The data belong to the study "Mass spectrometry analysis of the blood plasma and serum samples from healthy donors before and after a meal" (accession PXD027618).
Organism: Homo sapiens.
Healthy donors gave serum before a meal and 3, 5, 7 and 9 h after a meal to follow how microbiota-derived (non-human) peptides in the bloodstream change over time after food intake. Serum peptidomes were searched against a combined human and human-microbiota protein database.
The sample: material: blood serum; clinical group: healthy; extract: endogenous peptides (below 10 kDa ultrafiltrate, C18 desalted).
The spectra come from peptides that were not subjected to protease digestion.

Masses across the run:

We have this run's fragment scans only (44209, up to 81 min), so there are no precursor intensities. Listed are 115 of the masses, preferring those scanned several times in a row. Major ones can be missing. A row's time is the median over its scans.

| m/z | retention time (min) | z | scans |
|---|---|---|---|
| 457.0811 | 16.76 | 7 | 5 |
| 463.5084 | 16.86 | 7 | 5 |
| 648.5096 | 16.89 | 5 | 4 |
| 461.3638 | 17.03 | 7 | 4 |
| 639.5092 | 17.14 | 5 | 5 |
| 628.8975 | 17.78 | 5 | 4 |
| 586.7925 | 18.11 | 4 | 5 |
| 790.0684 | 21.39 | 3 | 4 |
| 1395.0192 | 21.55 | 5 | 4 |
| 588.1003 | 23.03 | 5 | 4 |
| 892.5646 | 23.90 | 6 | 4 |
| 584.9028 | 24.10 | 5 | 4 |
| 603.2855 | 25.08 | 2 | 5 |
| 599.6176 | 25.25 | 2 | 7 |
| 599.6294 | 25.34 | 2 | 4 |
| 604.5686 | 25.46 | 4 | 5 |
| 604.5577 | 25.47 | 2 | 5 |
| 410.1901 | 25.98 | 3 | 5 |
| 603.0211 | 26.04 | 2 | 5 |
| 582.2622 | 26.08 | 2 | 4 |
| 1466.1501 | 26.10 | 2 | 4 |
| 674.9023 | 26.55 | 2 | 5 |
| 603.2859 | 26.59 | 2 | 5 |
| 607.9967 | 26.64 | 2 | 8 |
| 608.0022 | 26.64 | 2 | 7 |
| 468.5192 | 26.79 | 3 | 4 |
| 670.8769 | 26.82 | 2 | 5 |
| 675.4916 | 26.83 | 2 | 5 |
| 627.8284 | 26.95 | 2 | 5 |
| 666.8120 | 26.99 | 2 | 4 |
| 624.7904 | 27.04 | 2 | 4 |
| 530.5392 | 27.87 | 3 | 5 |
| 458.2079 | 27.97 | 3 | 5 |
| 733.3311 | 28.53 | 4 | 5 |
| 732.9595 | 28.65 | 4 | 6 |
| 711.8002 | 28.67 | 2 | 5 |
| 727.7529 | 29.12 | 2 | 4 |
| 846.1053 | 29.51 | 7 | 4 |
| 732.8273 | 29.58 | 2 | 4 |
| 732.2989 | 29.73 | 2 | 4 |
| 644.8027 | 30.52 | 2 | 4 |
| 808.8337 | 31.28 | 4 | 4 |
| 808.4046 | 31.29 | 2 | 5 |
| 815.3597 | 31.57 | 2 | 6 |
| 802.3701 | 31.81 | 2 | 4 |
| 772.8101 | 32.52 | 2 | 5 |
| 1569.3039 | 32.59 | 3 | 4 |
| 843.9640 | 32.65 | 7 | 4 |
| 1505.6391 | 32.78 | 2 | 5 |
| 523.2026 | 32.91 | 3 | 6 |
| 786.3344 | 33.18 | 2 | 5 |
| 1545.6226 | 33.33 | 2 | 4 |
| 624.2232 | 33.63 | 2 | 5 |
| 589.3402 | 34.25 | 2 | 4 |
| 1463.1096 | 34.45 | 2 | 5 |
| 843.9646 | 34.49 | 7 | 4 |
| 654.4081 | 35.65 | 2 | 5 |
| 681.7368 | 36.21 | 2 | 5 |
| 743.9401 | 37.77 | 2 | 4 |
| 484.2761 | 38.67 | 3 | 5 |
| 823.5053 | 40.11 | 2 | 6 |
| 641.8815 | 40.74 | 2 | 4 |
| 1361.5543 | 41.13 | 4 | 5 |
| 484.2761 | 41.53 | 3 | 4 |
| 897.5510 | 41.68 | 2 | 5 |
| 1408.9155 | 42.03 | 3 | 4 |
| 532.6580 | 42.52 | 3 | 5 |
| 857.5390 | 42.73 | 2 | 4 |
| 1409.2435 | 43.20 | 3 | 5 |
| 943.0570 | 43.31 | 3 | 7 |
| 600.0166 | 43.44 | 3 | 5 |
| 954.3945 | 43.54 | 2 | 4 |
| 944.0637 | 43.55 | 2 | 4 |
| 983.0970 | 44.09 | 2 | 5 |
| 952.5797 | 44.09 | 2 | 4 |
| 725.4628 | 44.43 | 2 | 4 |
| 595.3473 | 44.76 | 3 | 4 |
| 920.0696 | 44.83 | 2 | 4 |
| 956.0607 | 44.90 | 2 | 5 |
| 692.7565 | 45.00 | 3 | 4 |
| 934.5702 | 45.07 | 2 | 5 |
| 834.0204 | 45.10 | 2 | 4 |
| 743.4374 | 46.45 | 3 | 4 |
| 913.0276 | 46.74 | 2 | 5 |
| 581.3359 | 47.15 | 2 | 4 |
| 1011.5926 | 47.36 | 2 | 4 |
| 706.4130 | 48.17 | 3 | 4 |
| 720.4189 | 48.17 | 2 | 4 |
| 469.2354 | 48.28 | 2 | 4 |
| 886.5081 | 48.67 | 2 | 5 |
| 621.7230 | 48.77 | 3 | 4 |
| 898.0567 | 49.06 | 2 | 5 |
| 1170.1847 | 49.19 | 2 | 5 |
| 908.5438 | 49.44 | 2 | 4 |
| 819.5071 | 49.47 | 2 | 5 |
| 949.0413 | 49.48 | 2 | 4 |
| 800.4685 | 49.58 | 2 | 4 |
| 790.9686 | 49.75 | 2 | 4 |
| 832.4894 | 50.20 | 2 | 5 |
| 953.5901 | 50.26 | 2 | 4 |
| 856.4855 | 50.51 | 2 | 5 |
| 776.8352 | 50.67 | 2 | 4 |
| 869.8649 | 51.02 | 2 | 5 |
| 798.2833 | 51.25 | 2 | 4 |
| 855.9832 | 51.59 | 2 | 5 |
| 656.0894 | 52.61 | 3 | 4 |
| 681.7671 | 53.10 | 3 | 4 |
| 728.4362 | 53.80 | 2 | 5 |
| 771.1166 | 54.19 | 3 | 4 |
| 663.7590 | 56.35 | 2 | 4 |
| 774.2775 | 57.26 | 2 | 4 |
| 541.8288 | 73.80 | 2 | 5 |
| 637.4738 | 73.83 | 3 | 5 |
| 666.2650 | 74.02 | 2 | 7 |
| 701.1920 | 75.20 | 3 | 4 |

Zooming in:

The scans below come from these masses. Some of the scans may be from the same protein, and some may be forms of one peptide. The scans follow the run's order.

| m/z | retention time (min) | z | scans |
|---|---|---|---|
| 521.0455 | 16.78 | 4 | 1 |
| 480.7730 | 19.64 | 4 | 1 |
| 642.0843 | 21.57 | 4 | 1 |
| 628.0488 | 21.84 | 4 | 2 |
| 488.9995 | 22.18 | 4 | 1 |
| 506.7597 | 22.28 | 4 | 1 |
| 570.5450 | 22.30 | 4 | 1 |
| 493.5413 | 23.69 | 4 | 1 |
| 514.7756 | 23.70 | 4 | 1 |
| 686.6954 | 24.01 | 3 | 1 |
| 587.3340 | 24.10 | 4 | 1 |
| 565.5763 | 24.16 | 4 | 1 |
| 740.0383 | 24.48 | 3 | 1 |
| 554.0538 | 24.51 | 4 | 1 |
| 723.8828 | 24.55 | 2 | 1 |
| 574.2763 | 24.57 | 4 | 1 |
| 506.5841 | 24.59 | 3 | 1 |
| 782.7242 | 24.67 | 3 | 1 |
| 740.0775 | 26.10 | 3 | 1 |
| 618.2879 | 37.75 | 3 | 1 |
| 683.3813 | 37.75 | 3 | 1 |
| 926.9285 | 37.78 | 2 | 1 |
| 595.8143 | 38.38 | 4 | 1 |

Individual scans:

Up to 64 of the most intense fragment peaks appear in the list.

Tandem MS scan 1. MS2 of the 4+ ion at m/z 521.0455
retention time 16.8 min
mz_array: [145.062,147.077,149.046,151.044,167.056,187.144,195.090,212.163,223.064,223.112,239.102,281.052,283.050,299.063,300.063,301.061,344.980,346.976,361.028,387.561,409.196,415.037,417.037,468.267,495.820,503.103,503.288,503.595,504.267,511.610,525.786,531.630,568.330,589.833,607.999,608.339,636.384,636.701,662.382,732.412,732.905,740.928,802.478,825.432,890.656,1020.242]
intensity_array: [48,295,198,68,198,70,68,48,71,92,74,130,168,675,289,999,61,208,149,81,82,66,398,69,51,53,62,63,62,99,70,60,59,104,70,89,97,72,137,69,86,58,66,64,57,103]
Best match: RKFKHTHDKTALKETLGA
Estimated probability: 90%
Close rivals: nothing close
Protein: Platelet-derived growth factor subunit B (PDGFB, P01127)
Marked peaks: 147.077 y2, 468.267 b7++, 525.786 b8++, 589.833 b9++, 607.999 b15+++, 608.339 b15+++ isotope, 732.412 b12++, 802.478 y8

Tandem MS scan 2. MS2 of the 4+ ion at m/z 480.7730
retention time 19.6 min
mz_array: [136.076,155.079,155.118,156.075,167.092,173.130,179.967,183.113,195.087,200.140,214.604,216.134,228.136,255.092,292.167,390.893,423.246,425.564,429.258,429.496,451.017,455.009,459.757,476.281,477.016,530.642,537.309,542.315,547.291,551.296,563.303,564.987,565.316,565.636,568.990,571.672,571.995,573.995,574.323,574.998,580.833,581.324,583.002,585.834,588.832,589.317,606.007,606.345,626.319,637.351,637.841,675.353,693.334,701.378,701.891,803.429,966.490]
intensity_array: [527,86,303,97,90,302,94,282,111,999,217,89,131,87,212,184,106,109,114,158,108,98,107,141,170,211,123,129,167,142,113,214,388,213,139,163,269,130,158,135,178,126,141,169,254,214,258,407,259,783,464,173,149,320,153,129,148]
Best match: NIYKKPPIYKQRESVG
Estimated probability: 90%
Close rivals: nothing close
Protein: Dematin (DMTN, Q08495)
Marked peaks: 136.076 immonium Y, 200.140 a2, 228.136 b2, 476.281 prec-H2O++++, 547.291 y5, 564.987 y14+++, 588.832 y10++, 637.351 y11++, 675.353 y6, 803.429 y7, 966.490 y8

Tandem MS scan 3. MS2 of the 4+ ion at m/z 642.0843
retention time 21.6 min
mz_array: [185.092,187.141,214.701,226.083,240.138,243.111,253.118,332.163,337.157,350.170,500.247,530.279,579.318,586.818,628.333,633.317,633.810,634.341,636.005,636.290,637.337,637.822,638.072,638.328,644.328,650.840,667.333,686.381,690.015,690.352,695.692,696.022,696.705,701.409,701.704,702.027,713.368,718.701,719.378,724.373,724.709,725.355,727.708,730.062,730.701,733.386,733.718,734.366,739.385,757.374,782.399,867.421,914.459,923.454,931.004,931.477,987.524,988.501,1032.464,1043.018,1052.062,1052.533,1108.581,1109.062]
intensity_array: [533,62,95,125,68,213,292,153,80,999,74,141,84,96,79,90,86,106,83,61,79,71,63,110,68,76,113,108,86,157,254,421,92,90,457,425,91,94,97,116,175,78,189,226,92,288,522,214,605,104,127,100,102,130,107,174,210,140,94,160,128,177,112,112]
Best match: NQKESSKEKIQKSKGDDATLPSF
Estimated probability: 90%
Close rivals: nothing close
Protein: Rho GTPase-activating protein 18 (ARHGAP18, Q8N392)
Marked peaks: 226.083 b2-NH3, 243.111 b2, 253.118 y2, 332.163 y3-H2O, 350.170 y3, 500.247 b4, 530.279 b9++, 586.818 b10++, 633.317 y12++, 637.822 prec-NH3++++, 638.072 prec-NH3++++ isotope, 638.328 prec-NH3++++ 2nd isotope, 644.328 b17+++, 650.840 b11++, 701.704 b19+++, 739.385 b20+++, 1043.018 b19-H2O++, 1108.581 b20++

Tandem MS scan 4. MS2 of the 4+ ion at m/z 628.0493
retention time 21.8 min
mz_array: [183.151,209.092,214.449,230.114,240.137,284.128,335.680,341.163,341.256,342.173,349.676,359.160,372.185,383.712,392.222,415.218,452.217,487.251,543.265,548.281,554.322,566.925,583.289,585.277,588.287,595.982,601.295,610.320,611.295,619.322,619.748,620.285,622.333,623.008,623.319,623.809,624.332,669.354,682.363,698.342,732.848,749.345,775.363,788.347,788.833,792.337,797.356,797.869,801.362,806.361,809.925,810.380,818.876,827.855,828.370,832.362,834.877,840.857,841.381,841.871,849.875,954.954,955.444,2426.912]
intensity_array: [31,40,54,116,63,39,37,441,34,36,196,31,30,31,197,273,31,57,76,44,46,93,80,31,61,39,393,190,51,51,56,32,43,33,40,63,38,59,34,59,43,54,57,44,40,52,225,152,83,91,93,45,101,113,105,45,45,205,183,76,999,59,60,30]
Best match: no reliable match

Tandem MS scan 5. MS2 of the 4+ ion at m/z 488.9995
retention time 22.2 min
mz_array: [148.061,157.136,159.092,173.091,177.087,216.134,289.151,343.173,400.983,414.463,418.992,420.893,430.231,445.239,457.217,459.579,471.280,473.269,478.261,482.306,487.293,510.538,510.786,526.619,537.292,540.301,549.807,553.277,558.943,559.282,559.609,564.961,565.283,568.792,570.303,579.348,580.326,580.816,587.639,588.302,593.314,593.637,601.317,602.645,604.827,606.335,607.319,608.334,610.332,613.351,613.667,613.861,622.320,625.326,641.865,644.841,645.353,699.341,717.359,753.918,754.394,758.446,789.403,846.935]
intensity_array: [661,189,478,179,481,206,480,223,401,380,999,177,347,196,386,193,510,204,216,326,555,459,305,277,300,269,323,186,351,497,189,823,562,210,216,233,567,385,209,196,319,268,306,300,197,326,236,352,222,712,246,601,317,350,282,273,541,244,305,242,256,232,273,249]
Best match: RGENLEHLRNKTEDLE
Estimated probability: 90%
Close rivals: nothing close
Protein: Vesicle-associated membrane protein 8 (VAMP8, Q9BV40)
Marked peaks: 148.061 y1, 343.173 b3, 457.217 b4, 526.619 b13+++, 553.277 b5-NH3, 564.961 b14+++, 570.303 b5, 601.317 b10-H2O++, 602.645 b15+++, 699.341 b6, 789.403 b13++, 846.935 b14++

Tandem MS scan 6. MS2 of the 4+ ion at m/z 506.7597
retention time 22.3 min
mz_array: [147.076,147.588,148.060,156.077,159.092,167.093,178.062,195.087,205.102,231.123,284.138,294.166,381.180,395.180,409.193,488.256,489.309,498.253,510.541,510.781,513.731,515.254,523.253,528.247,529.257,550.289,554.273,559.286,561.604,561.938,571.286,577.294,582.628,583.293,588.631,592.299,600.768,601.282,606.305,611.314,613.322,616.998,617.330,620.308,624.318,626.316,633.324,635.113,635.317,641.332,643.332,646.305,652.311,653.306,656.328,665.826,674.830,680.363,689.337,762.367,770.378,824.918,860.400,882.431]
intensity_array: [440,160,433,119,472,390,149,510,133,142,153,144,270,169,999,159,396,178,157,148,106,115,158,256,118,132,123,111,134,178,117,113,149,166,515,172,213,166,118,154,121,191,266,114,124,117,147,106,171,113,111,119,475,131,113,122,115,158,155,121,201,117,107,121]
Against scan 5, the neutral mass is about 71.04 Da heavier. Recurring here: that scan's y1. Shifted by that mass, divided by the ion's charge: that scan's b4 to 528.247 (b5 here), b5 to 641.332 (b6 here), b6 to 770.378 (b7 here), b13++ to 824.918 (b14++ here), b13+++ to 550.289 (b14+++ here).
Best match: ARGENLEHLRNKTEDLE
Estimated probability: 90%
Close rivals: nothing close
Protein: Vesicle-associated membrane protein 8 (VAMP8, Q9BV40)
Marked peaks: 148.060 y1, 528.247 b5, 550.289 b14+++, 559.286 y9++, 588.631 b15+++, 624.318 b6-NH3, 626.316 b16+++, 641.332 b6, 770.378 b7, 824.918 b14++, 882.431 b15++

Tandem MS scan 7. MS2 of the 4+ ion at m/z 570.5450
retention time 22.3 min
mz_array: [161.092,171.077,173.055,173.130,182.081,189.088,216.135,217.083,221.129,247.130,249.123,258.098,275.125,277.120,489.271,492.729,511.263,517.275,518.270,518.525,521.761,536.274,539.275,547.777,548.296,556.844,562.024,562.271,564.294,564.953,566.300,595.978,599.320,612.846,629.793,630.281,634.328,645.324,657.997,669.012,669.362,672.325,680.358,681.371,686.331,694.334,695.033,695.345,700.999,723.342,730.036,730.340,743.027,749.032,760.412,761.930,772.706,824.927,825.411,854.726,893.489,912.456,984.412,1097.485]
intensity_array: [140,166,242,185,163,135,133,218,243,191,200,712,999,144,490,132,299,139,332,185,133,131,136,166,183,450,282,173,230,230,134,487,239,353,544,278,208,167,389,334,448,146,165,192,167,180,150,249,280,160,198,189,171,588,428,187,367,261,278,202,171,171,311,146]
Best match: HHPETSRPDSNIYKKPPIY
Estimated probability: 90%
Close rivals: nothing close
Protein: Dematin (DMTN, Q08495)
Marked peaks: 182.081 y1, 247.130 a2, 275.125 b2, 489.271 y4, 629.793 b11++, 669.012 y17+++, 669.362 y11++, 686.331 b12++

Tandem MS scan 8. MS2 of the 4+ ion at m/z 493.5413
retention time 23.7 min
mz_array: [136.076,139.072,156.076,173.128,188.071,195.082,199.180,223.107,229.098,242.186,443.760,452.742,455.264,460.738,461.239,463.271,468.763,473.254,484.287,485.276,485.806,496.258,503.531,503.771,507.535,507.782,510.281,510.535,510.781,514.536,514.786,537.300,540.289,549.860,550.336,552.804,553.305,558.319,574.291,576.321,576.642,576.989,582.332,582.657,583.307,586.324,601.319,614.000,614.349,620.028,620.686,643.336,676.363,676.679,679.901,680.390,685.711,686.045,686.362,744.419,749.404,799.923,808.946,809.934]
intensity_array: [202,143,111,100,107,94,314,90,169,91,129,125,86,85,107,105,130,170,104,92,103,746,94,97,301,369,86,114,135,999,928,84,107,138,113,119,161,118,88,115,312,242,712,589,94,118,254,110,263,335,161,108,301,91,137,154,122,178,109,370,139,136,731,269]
Best match: ILKEEMEKSLPIRRKT
Estimated probability: 99%
Close rivals: nothing close
Protein: Dematin (DMTN, Q08495)
Marked peaks: 199.180 a2, 485.806 y8++, 549.860 y9++, 582.332 y14+++, 601.319 b10++, 620.028 y15+++, 679.901 y11++, 744.419 y12++, 799.923 y13-H2O++, 808.946 y13++

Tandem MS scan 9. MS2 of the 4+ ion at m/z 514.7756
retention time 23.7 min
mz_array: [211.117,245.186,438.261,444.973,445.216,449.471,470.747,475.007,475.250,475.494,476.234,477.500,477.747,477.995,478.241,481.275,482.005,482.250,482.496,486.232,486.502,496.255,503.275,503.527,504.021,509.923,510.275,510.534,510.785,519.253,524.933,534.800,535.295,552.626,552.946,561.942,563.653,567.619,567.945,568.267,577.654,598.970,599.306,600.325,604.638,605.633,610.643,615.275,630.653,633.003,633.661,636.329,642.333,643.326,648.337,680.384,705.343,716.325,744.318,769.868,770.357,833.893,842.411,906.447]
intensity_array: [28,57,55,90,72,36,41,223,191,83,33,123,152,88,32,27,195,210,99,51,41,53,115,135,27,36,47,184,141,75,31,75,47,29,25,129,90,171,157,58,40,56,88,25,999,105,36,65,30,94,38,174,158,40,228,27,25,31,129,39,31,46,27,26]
Best match: AREEEEQRRIEEQKLL
Estimated probability: 99%
Close rivals: nothing close
Protein: Nexilin (NEXN, Q0ZGT2)
Marked peaks: 211.117 b2-NH3, 245.186 y2, 438.261 y10+++, 476.234 b11+++, 481.275 y11+++, 486.232 b4, 510.275 prec-H2O++++, 519.253 b12+++, 561.942 b13+++, 604.638 b14+++, 615.275 b5, 642.333 b15+++, 705.343 b11-NH3++, 716.325 a6, 744.318 b6, 769.868 b12-NH3++, 833.893 b13-NH3++, 842.411 b13++, 906.447 b14++

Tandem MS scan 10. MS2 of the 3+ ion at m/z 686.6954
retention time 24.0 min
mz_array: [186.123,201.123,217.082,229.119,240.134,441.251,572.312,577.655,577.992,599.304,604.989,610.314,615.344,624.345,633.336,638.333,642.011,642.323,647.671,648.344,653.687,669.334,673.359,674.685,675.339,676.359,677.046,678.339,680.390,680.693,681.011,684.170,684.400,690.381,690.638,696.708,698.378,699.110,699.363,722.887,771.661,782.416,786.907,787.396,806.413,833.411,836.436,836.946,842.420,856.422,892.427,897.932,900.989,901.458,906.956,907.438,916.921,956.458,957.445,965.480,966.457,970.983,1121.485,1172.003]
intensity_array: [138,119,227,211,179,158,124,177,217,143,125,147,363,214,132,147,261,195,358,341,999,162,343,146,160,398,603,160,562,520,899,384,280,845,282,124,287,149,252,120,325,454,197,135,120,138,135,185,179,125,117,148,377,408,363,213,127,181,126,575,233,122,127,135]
Best match: KEEVKSFMDRKKGFTEV
Estimated probability: 90%
Close rivals: nothing close
Protein: Caldesmon (CALD1, Q05682)
Marked peaks: 229.119 y2-H2O, 240.134 b2-H2O, 680.693 prec-H2O+++, 681.011 prec-NH3+++, 782.416 b13++, 786.907 y13++, 836.436 y14++, 956.458 y16-H2O++, 965.480 y16++, 970.983 b16++

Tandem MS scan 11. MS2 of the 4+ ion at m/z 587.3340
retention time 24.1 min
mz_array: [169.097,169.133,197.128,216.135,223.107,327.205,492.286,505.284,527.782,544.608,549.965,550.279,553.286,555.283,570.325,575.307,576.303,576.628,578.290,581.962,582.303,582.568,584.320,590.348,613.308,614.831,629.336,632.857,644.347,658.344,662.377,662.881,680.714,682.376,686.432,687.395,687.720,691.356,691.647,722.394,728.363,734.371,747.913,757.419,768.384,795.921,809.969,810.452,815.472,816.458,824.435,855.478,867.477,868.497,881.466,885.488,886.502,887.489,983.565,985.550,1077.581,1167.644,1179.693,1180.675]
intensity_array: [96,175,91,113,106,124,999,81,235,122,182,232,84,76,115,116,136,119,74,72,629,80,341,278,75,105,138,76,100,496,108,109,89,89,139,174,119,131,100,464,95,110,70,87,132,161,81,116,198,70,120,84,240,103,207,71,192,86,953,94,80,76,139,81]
Best match: SAKPTKPAASDLPVPAEGVRNIK
Estimated probability: 90%
Close rivals: nothing close
Protein: Caldesmon (CALD1, Q05682)
Marked peaks: 169.097 PA internal, 169.133 PV-CO internal, 197.128 PV internal, 327.205 KPT internal, 492.286 y9++, 527.782 b11++, 575.307 b12-H2O++, 584.320 b12++, 590.348 y11++, 632.857 b13++, 682.376 b14++, 686.432 y6, 687.395 y20+++, 722.394 b15-NH3++, 747.913 y14++, 757.419 b16-H2O++, 810.452 y16-NH3++, 815.472 y7, 867.477 y17++, 868.497 y8-H2O, 886.502 y8, 983.565 y9, 1167.644 b12, 1179.693 y11

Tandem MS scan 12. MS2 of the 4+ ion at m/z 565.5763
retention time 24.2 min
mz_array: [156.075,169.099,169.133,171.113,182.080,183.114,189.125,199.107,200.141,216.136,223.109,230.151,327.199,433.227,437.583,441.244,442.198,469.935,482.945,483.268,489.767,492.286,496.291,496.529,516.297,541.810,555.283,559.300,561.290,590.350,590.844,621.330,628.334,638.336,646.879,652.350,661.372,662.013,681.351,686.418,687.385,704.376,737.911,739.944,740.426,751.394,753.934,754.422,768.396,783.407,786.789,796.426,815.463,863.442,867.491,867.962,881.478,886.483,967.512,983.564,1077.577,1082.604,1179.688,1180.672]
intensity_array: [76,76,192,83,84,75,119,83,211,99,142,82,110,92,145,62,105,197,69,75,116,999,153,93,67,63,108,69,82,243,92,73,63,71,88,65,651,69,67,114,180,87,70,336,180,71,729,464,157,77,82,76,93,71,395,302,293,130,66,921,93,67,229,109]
Compared with scan 11, the neutral mass is about 87.03 Da lighter. The peaks in common include that scan's y6, y7, y9, y9++, y11, y11++ and y17++.
Best match: AKPTKPAASDLPVPAEGVRNIK
Estimated probability: 90%
Close rivals: nothing close
Protein: Caldesmon (CALD1, Q05682)
Marked peaks: 183.114 b2-NH3, 200.141 b2, 327.199 KPT internal, 469.935 y13+++, 492.286 y9++, 541.810 y10++, 590.350 y11++, 646.879 y12++, 686.418 y6, 687.385 b14++, 815.463 y7, 867.491 y17++, 967.512 b10, 983.564 y9, 1179.688 y11

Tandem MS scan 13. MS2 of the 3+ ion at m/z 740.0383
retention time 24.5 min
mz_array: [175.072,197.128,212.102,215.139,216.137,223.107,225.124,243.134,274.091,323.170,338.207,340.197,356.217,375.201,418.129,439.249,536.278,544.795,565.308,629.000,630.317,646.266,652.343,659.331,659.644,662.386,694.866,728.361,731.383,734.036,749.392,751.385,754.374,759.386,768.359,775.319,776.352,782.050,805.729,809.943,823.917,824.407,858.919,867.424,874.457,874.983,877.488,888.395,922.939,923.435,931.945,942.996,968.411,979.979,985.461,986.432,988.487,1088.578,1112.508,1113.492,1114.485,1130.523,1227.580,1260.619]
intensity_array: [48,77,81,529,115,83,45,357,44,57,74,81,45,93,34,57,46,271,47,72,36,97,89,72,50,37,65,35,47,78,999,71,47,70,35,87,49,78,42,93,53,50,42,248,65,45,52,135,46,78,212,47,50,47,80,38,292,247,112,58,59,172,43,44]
Best match: EILESEEKGDPNKPSGFRSV
Estimated probability: 99%
Close rivals: nothing close
Protein: PDZ and LIM domain protein 1 (PDLIM1, O00151)
Marked peaks: 212.102 PN internal, 215.139 a2, 225.124 b2-H2O, 243.134 b2, 338.207 b3-H2O, 340.197 PNK internal, 356.217 b3, 375.201 y7++, 439.249 y8++, 536.278 y10-NH3++, 544.795 y10++, 565.308 y5, 652.343 y6, 659.331 y18+++, 694.866 y13++, 731.383 y7-H2O, 734.036 prec-H2O+++, 749.392 y7, 759.386 y14++, 823.917 y15++, 858.919 y16-NH3++, 867.424 y16++, 877.488 y8, 922.939 y17-H2O++, 923.435 y17-NH3++, 931.945 y17++, 979.979 y18-NH3++, 988.487 y18++, 1088.578 y10, 1112.508 b10-H2O, 1113.492 b10-NH3, 1130.523 b10, 1227.580 b11, 1260.619 y12

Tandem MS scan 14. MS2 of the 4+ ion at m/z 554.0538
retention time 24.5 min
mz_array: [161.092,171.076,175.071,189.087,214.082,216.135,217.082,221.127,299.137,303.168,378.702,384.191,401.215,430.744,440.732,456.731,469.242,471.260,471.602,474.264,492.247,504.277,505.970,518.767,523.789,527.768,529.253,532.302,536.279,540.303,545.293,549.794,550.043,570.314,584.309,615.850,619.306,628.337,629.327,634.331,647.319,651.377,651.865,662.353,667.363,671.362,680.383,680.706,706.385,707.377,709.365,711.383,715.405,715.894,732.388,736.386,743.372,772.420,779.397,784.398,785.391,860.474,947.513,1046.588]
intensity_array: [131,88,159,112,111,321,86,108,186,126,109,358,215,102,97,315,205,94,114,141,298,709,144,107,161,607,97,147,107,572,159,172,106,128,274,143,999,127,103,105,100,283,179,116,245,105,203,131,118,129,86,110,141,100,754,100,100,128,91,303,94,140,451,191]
Best match: SSGVKSTHQAAIVSKIDSRLE
Estimated probability: 99%
Close rivals: nothing close
Protein: Caldesmon (CALD1, Q05682)
Marked peaks: 161.092 ST-CO internal, 171.076 ST-H2O internal, 175.071 b2, 189.087 ST internal, 214.082 b3-H2O, 216.135 KS internal, 221.127 b5-H2O++, 384.191 b8-NH3++, 430.744 y7++, 456.731 b9++, 474.264 y8++, 492.247 b10++, 504.277 y4, 518.767 b11-H2O++, 523.789 y9++, 527.768 b11++, 529.253 b6-NH3, 532.302 b16+++, 549.794 prec-NH3++++, 550.043 prec-NH3++++ isotope, 584.309 b12++, 615.850 y11++, 619.306 y5, 629.327 b7-H2O, 651.377 y12++, 680.383 y19+++, 715.405 y13++, 732.388 y6, 784.398 b8, 860.474 y7, 947.513 y8, 1046.588 y9

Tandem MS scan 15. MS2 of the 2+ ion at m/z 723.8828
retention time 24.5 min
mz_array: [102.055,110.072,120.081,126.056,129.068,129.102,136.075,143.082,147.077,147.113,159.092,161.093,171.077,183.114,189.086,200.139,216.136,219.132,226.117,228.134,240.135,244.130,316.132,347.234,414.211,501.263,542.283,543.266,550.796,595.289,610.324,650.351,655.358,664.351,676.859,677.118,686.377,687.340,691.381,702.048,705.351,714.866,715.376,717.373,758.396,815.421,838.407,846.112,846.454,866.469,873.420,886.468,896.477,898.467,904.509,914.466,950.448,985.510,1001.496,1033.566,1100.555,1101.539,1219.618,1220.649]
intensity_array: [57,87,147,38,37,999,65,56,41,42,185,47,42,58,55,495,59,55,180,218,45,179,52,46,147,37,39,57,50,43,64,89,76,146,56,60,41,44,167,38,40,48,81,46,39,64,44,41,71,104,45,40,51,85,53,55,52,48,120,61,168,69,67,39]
Best match: NLWEKQSVDKVT
Estimated probability: 99%
Close rivals: nothing close
Protein: Caldesmon (CALD1, Q05682)
Marked peaks: 102.055 y1-H2O, 159.092 immonium W, 200.139 a2, 219.132 y2, 228.134 b2, 347.234 y3, 414.211 b3, 543.266 b4, 610.324 y10++, 655.358 b11-H2O++, 664.351 b11++, 714.866 prec-H2O++, 715.376 prec-NH3++, 758.396 y7-H2O, 904.509 y8, 985.510 b8, 1033.566 y9, 1100.555 b9, 1219.618 y10

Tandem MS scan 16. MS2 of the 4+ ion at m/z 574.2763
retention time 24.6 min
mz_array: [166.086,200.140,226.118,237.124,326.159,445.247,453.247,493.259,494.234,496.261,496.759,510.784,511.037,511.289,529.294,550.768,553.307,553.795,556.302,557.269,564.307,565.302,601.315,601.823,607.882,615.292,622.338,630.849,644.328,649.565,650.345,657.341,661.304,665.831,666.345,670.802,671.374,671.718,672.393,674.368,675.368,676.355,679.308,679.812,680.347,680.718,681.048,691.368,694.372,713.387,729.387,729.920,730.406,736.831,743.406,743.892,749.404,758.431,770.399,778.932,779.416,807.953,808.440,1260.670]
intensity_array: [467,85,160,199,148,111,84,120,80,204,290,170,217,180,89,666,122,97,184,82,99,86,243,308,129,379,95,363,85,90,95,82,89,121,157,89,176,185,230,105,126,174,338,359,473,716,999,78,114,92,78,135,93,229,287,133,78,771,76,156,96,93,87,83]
Best match: ARRQMVNEDEENQDTAKIF
Estimated probability: 90%
Close rivals: nothing close
Protein: Nexilin (NEXN, Q0ZGT2)
Marked peaks: 166.086 y1, 493.259 b8++, 550.768 b9++, 615.292 b10++, 670.802 b11-H2O++, 676.355 y6-H2O, 679.812 b11++, 694.372 y6, 736.831 b12++

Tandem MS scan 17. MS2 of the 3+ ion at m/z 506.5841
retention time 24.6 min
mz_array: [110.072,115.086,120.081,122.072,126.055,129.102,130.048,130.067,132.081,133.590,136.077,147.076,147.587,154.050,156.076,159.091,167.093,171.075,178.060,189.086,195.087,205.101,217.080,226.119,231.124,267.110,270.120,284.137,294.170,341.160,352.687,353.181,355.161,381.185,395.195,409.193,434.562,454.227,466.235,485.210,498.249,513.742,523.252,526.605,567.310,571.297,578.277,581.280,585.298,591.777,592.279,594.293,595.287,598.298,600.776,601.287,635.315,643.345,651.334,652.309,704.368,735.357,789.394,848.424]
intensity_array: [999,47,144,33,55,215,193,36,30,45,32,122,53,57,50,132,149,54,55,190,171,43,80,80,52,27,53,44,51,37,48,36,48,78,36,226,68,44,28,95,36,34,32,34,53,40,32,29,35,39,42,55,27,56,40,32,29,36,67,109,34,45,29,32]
Best match: SEPQEVLHIGSAHN
Estimated probability: 99%
Close rivals: nothing close
Protein: PDZ and LIM domain protein 1 (PDLIM1, O00151)
Marked peaks: 110.072 immonium H, 189.086 a2, 217.080 b2, 270.120 y2, 341.160 y3, 355.161 EPQ internal, 434.562 y12+++, 454.227 PQEV internal, 485.210 y5, 567.310 PQEVL internal, 594.293 y11-NH3++, 598.298 y6, 651.334 y12++, 735.357 y7, 848.424 y8

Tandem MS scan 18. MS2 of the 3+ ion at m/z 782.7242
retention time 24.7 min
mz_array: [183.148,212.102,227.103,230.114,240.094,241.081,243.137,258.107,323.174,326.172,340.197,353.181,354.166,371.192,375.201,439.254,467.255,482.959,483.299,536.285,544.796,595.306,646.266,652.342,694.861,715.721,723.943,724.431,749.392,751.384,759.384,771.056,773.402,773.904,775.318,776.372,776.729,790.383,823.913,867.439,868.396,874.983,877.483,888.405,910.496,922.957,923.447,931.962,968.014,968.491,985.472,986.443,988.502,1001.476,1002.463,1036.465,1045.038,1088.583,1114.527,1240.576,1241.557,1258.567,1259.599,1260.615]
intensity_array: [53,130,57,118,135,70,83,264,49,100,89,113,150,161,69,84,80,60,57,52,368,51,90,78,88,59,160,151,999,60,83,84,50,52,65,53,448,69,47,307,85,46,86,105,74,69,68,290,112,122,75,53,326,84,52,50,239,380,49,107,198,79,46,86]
Compared with scan 13, the neutral mass is about 128.06 Da heavier. The peaks in common include that scan's y10++, y12, y13++, y14++, y15++, y16++, y17++ and y18++. Shifted by that mass: scan 13's b2 to 371.192 (b3 here), b10 to 1258.567 (b11 here).
Best match: QEILESEEKGDPNKPSGFRSV
Estimated probability: 99%
Close rivals: nothing close
Protein: PDZ and LIM domain protein 1 (PDLIM1, O00151)
Marked peaks: 212.102 PN internal, 230.114 a2, 240.094 b2-H2O, 241.081 b2-NH3, 258.107 b2, 340.197 PNK internal, 353.181 b3-H2O, 354.166 b3-NH3, 371.192 b3, 375.201 y7++, 439.254 y8++, 467.255 b4-NH3, 536.285 y10-NH3++, 544.796 y10++, 595.306 b5-H2O, 652.342 y6, 694.861 y13++, 749.392 y7, 759.384 y14++, 776.729 prec-H2O+++, 790.383 b14-H2O++, 823.913 y15++, 867.439 y16++, 877.483 y8, 922.957 y17-H2O++, 923.447 y17-NH3++, 931.962 y17++, 988.502 y18++, 1045.038 y19++, 1088.583 y10, 1240.576 b11-H2O, 1241.557 b11-NH3, 1258.567 b11, 1260.615 y12

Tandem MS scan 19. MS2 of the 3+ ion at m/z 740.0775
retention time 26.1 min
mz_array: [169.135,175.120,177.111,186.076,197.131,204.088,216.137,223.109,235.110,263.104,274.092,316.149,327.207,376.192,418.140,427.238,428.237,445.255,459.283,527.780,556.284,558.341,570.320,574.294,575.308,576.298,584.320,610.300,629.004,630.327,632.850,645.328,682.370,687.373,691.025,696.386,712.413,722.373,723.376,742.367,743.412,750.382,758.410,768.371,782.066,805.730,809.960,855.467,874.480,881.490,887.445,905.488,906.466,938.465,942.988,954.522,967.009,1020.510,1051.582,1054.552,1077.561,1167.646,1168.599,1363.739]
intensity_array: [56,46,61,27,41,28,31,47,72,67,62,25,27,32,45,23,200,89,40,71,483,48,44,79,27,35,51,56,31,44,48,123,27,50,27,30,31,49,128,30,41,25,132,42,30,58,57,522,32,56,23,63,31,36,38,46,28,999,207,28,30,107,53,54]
Against scan 11, this peptide measures about 128.10 Da lighter. Recurring here: scan 11's b11++, b12, b12++, b13++ and b14++. Moved by the same mass, divided by the ion's charge: that scan's y6 to 558.341 (y5 here), y7 to 687.373 (y6 here), y8 to 758.410 (y7 here), y9 to 855.467 (y8 here), y9++ to 428.237 (y8++ here).
Best match: SAKPTKPAASDLPVPAEGVRNI
Estimated probability: 90%
Close rivals: nothing close
Protein: Caldesmon (CALD1, Q05682)
Marked peaks: 316.149 SDL internal, 427.238 GVRN internal, 428.237 y8++, 527.780 b11++, 558.341 y5, 575.308 b12-H2O++, 584.320 b12++, 632.850 b13++, 682.370 b14++, 687.373 y6, 758.410 y7, 855.467 y8, 954.522 y9, 1051.582 y10, 1054.552 b11, 1167.646 b12, 1363.739 b14

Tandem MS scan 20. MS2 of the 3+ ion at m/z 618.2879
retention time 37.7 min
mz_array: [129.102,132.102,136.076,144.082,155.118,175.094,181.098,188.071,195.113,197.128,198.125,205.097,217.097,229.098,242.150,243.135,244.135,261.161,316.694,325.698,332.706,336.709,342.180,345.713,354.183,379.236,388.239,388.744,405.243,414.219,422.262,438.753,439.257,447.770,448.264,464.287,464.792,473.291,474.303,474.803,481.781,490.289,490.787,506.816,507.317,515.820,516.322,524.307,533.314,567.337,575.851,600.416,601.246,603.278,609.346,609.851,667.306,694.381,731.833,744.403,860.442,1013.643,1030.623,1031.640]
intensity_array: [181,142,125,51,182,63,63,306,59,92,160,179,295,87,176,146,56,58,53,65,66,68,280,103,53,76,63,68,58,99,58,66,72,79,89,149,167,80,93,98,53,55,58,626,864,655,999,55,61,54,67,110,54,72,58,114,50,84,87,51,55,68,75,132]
Best match: AMKDEEKMEIQEMQL
Estimated probability: 80%
Close rivals: AMKDEEKMELQEMQL (10%)
I/L variants: identical fragment masses.
Protein: Tropomyosin alpha-4 chain (TPM4, P67936) (or a close relative)
Marked peaks (best match): 132.102 y1, 242.150 y2-H2O, 243.135 y2-NH3, 603.278 b10++, 667.306 b11++, 731.833 b12++

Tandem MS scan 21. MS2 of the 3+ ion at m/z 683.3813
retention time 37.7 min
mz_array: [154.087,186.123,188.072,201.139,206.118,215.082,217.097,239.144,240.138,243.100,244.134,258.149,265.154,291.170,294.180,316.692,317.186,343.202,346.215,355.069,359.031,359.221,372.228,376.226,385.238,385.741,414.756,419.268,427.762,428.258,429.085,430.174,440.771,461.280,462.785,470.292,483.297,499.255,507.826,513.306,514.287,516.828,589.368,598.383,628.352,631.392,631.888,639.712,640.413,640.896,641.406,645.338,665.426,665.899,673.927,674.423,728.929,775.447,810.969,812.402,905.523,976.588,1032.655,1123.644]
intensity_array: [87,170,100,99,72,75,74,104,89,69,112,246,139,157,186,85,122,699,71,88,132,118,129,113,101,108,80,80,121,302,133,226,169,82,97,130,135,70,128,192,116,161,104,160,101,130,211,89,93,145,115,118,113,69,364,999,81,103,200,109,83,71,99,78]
Best match: (ac)-AEGKAGGAAGLFAKQVQKKF
Estimated probability: 90%
Close rivals: nothing close
Protein: Bridging integrator 2 (BIN2, Q9UBW5)
Marked peaks: 243.100 b2, 294.180 y2, 316.692 y5-NH3++, 499.255 b5, 775.447 y15++, 810.969 y16++, 812.402 b10, 976.588 y8, 1123.644 y9

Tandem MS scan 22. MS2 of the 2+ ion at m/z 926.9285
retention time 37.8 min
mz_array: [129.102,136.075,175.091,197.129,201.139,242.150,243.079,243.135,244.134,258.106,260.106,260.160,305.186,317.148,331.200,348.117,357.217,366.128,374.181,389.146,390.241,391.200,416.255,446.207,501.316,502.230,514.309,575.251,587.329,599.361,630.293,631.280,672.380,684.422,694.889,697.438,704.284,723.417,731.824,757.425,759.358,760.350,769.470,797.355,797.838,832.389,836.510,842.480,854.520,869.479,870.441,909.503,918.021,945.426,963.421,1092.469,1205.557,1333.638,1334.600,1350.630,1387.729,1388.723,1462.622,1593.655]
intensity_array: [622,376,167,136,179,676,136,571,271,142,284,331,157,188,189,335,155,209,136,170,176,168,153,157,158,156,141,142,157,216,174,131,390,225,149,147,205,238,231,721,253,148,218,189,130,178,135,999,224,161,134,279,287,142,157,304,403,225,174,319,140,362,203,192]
Best match: AMKDEEKMEIQEMQL
Estimated probability: 90%
Close rivals: AMKDEEKMELQEMQL (10%)
I/L variants: identical fragment masses.
Protein: Tropomyosin alpha-4 chain (TPM4, P67936) (or a close relative)
Marked peaks (best match): 175.091 a2, 242.150 y2-H2O, 243.135 y2-NH3, 260.160 y2, 374.181 y3-NH3, 389.146 QEM internal, 391.200 y3, 446.207 b4, 502.230 y4-H2O, 575.251 b5, 630.293 y5-H2O, 631.280 y5-NH3, 704.284 b6, 731.824 b12++, 797.355 b13++, 832.389 b7, 945.426 b8-H2O, 963.421 b8, 1092.469 b9, 1205.557 b10, 1333.638 b11

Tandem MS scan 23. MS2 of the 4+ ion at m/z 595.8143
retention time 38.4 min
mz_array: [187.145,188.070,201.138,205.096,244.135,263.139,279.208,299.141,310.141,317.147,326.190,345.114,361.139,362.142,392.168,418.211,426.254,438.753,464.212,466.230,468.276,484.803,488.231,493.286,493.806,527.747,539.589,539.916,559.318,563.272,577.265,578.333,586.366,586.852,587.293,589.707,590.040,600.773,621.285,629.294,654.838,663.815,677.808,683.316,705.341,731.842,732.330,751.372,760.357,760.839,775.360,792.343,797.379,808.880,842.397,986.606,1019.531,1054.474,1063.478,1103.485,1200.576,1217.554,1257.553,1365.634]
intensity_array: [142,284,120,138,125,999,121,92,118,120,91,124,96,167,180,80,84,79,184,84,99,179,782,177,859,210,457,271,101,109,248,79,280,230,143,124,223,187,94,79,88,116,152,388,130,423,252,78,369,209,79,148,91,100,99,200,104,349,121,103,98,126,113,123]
Best match: KTIDDLEEKLAQAKEENVGLH
Estimated probability: 60%
Close rivals: nothing close
Protein: Tropomyosin alpha-4 chain (TPM4, P67936), if the peptide is right
Marked peaks: 464.212 b8-NH3++, 654.838 y12++, 751.372 y20+++, 797.379 y7, 1019.531 b18-NH3++

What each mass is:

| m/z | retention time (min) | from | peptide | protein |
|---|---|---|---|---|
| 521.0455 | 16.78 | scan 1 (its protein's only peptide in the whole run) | RKFKHTHDKTALKETLGA | PDGFB (rests on one peptide) |
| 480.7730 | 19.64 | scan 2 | NIYKKPPIYKQRESVG | DMTN |
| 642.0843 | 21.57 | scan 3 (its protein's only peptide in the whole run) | NQKESSKEKIQKSKGDDATLPSF | ARHGAP18 (rests on one peptide) |
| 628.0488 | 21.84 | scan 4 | unlabelled | - |
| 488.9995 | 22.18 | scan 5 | RGENLEHLRNKTEDLE | VAMP8 |
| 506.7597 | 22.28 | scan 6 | ARGENLEHLRNKTEDLE | VAMP8 |
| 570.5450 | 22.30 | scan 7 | HHPETSRPDSNIYKKPPIY | DMTN |
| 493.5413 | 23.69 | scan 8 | ILKEEMEKSLPIRRKT | DMTN |
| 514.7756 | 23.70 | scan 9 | AREEEEQRRIEEQKLL | NEXN |
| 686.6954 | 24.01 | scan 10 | KEEVKSFMDRKKGFTEV | CALD1 |
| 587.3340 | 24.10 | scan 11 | SAKPTKPAASDLPVPAEGVRNIK | CALD1 |
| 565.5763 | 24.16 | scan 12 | AKPTKPAASDLPVPAEGVRNIK | CALD1 |
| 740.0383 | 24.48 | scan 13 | EILESEEKGDPNKPSGFRSV | PDLIM1 |
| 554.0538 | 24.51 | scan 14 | SSGVKSTHQAAIVSKIDSRLE | CALD1 |
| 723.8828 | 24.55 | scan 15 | NLWEKQSVDKVT | CALD1 |
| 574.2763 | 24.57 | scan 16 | ARRQMVNEDEENQDTAKIF | NEXN |
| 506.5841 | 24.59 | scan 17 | SEPQEVLHIGSAHN | PDLIM1 |
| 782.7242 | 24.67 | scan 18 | QEILESEEKGDPNKPSGFRSV | PDLIM1 |
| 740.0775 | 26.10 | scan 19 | SAKPTKPAASDLPVPAEGVRNI | CALD1 |
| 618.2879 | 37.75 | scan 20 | AMKDEEKMEIQEMQL (I or L uncertain) | TPM4 (or a close relative) |
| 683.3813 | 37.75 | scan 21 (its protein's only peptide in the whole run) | (ac)-AEGKAGGAAGLFAKQVQKKF | BIN2 (rests on one peptide) |
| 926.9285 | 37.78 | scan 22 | AMKDEEKMEIQEMQL | TPM4 (or a close relative) |
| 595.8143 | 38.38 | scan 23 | KTIDDLEEKLAQAKEENVGLH (uncertain) | TPM4, if the peptide is right |

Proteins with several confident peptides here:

- Scans 2, 7 and 8: 3 peptides of Dematin (DMTN, Q08495). These scans cover residues 129-154 and 252-267 of its 405 residues.
- Scans 5 and 6: 2 peptides of Vesicle-associated membrane protein 8 (VAMP8, Q9BV40). These scans cover residues 36-52 of its 100 residues.
- Scans 9 and 16: 2 peptides of Nexilin (NEXN, Q0ZGT2). These scans cover residues 284-302 and 523-538 of its 675 residues.
- Scans 10, 11, 12, 14, 15 and 19: 6 peptides of Caldesmon (CALD1, Q05682). These scans cover residues 475-491, 660-680, 691-713 and 777-788 of its 793 residues.
- Scans 13, 17 and 18: 3 peptides of PDZ and LIM domain protein 1 (PDLIM1, O00151). These scans cover residues 108-121 and 220-240 of its 329 residues.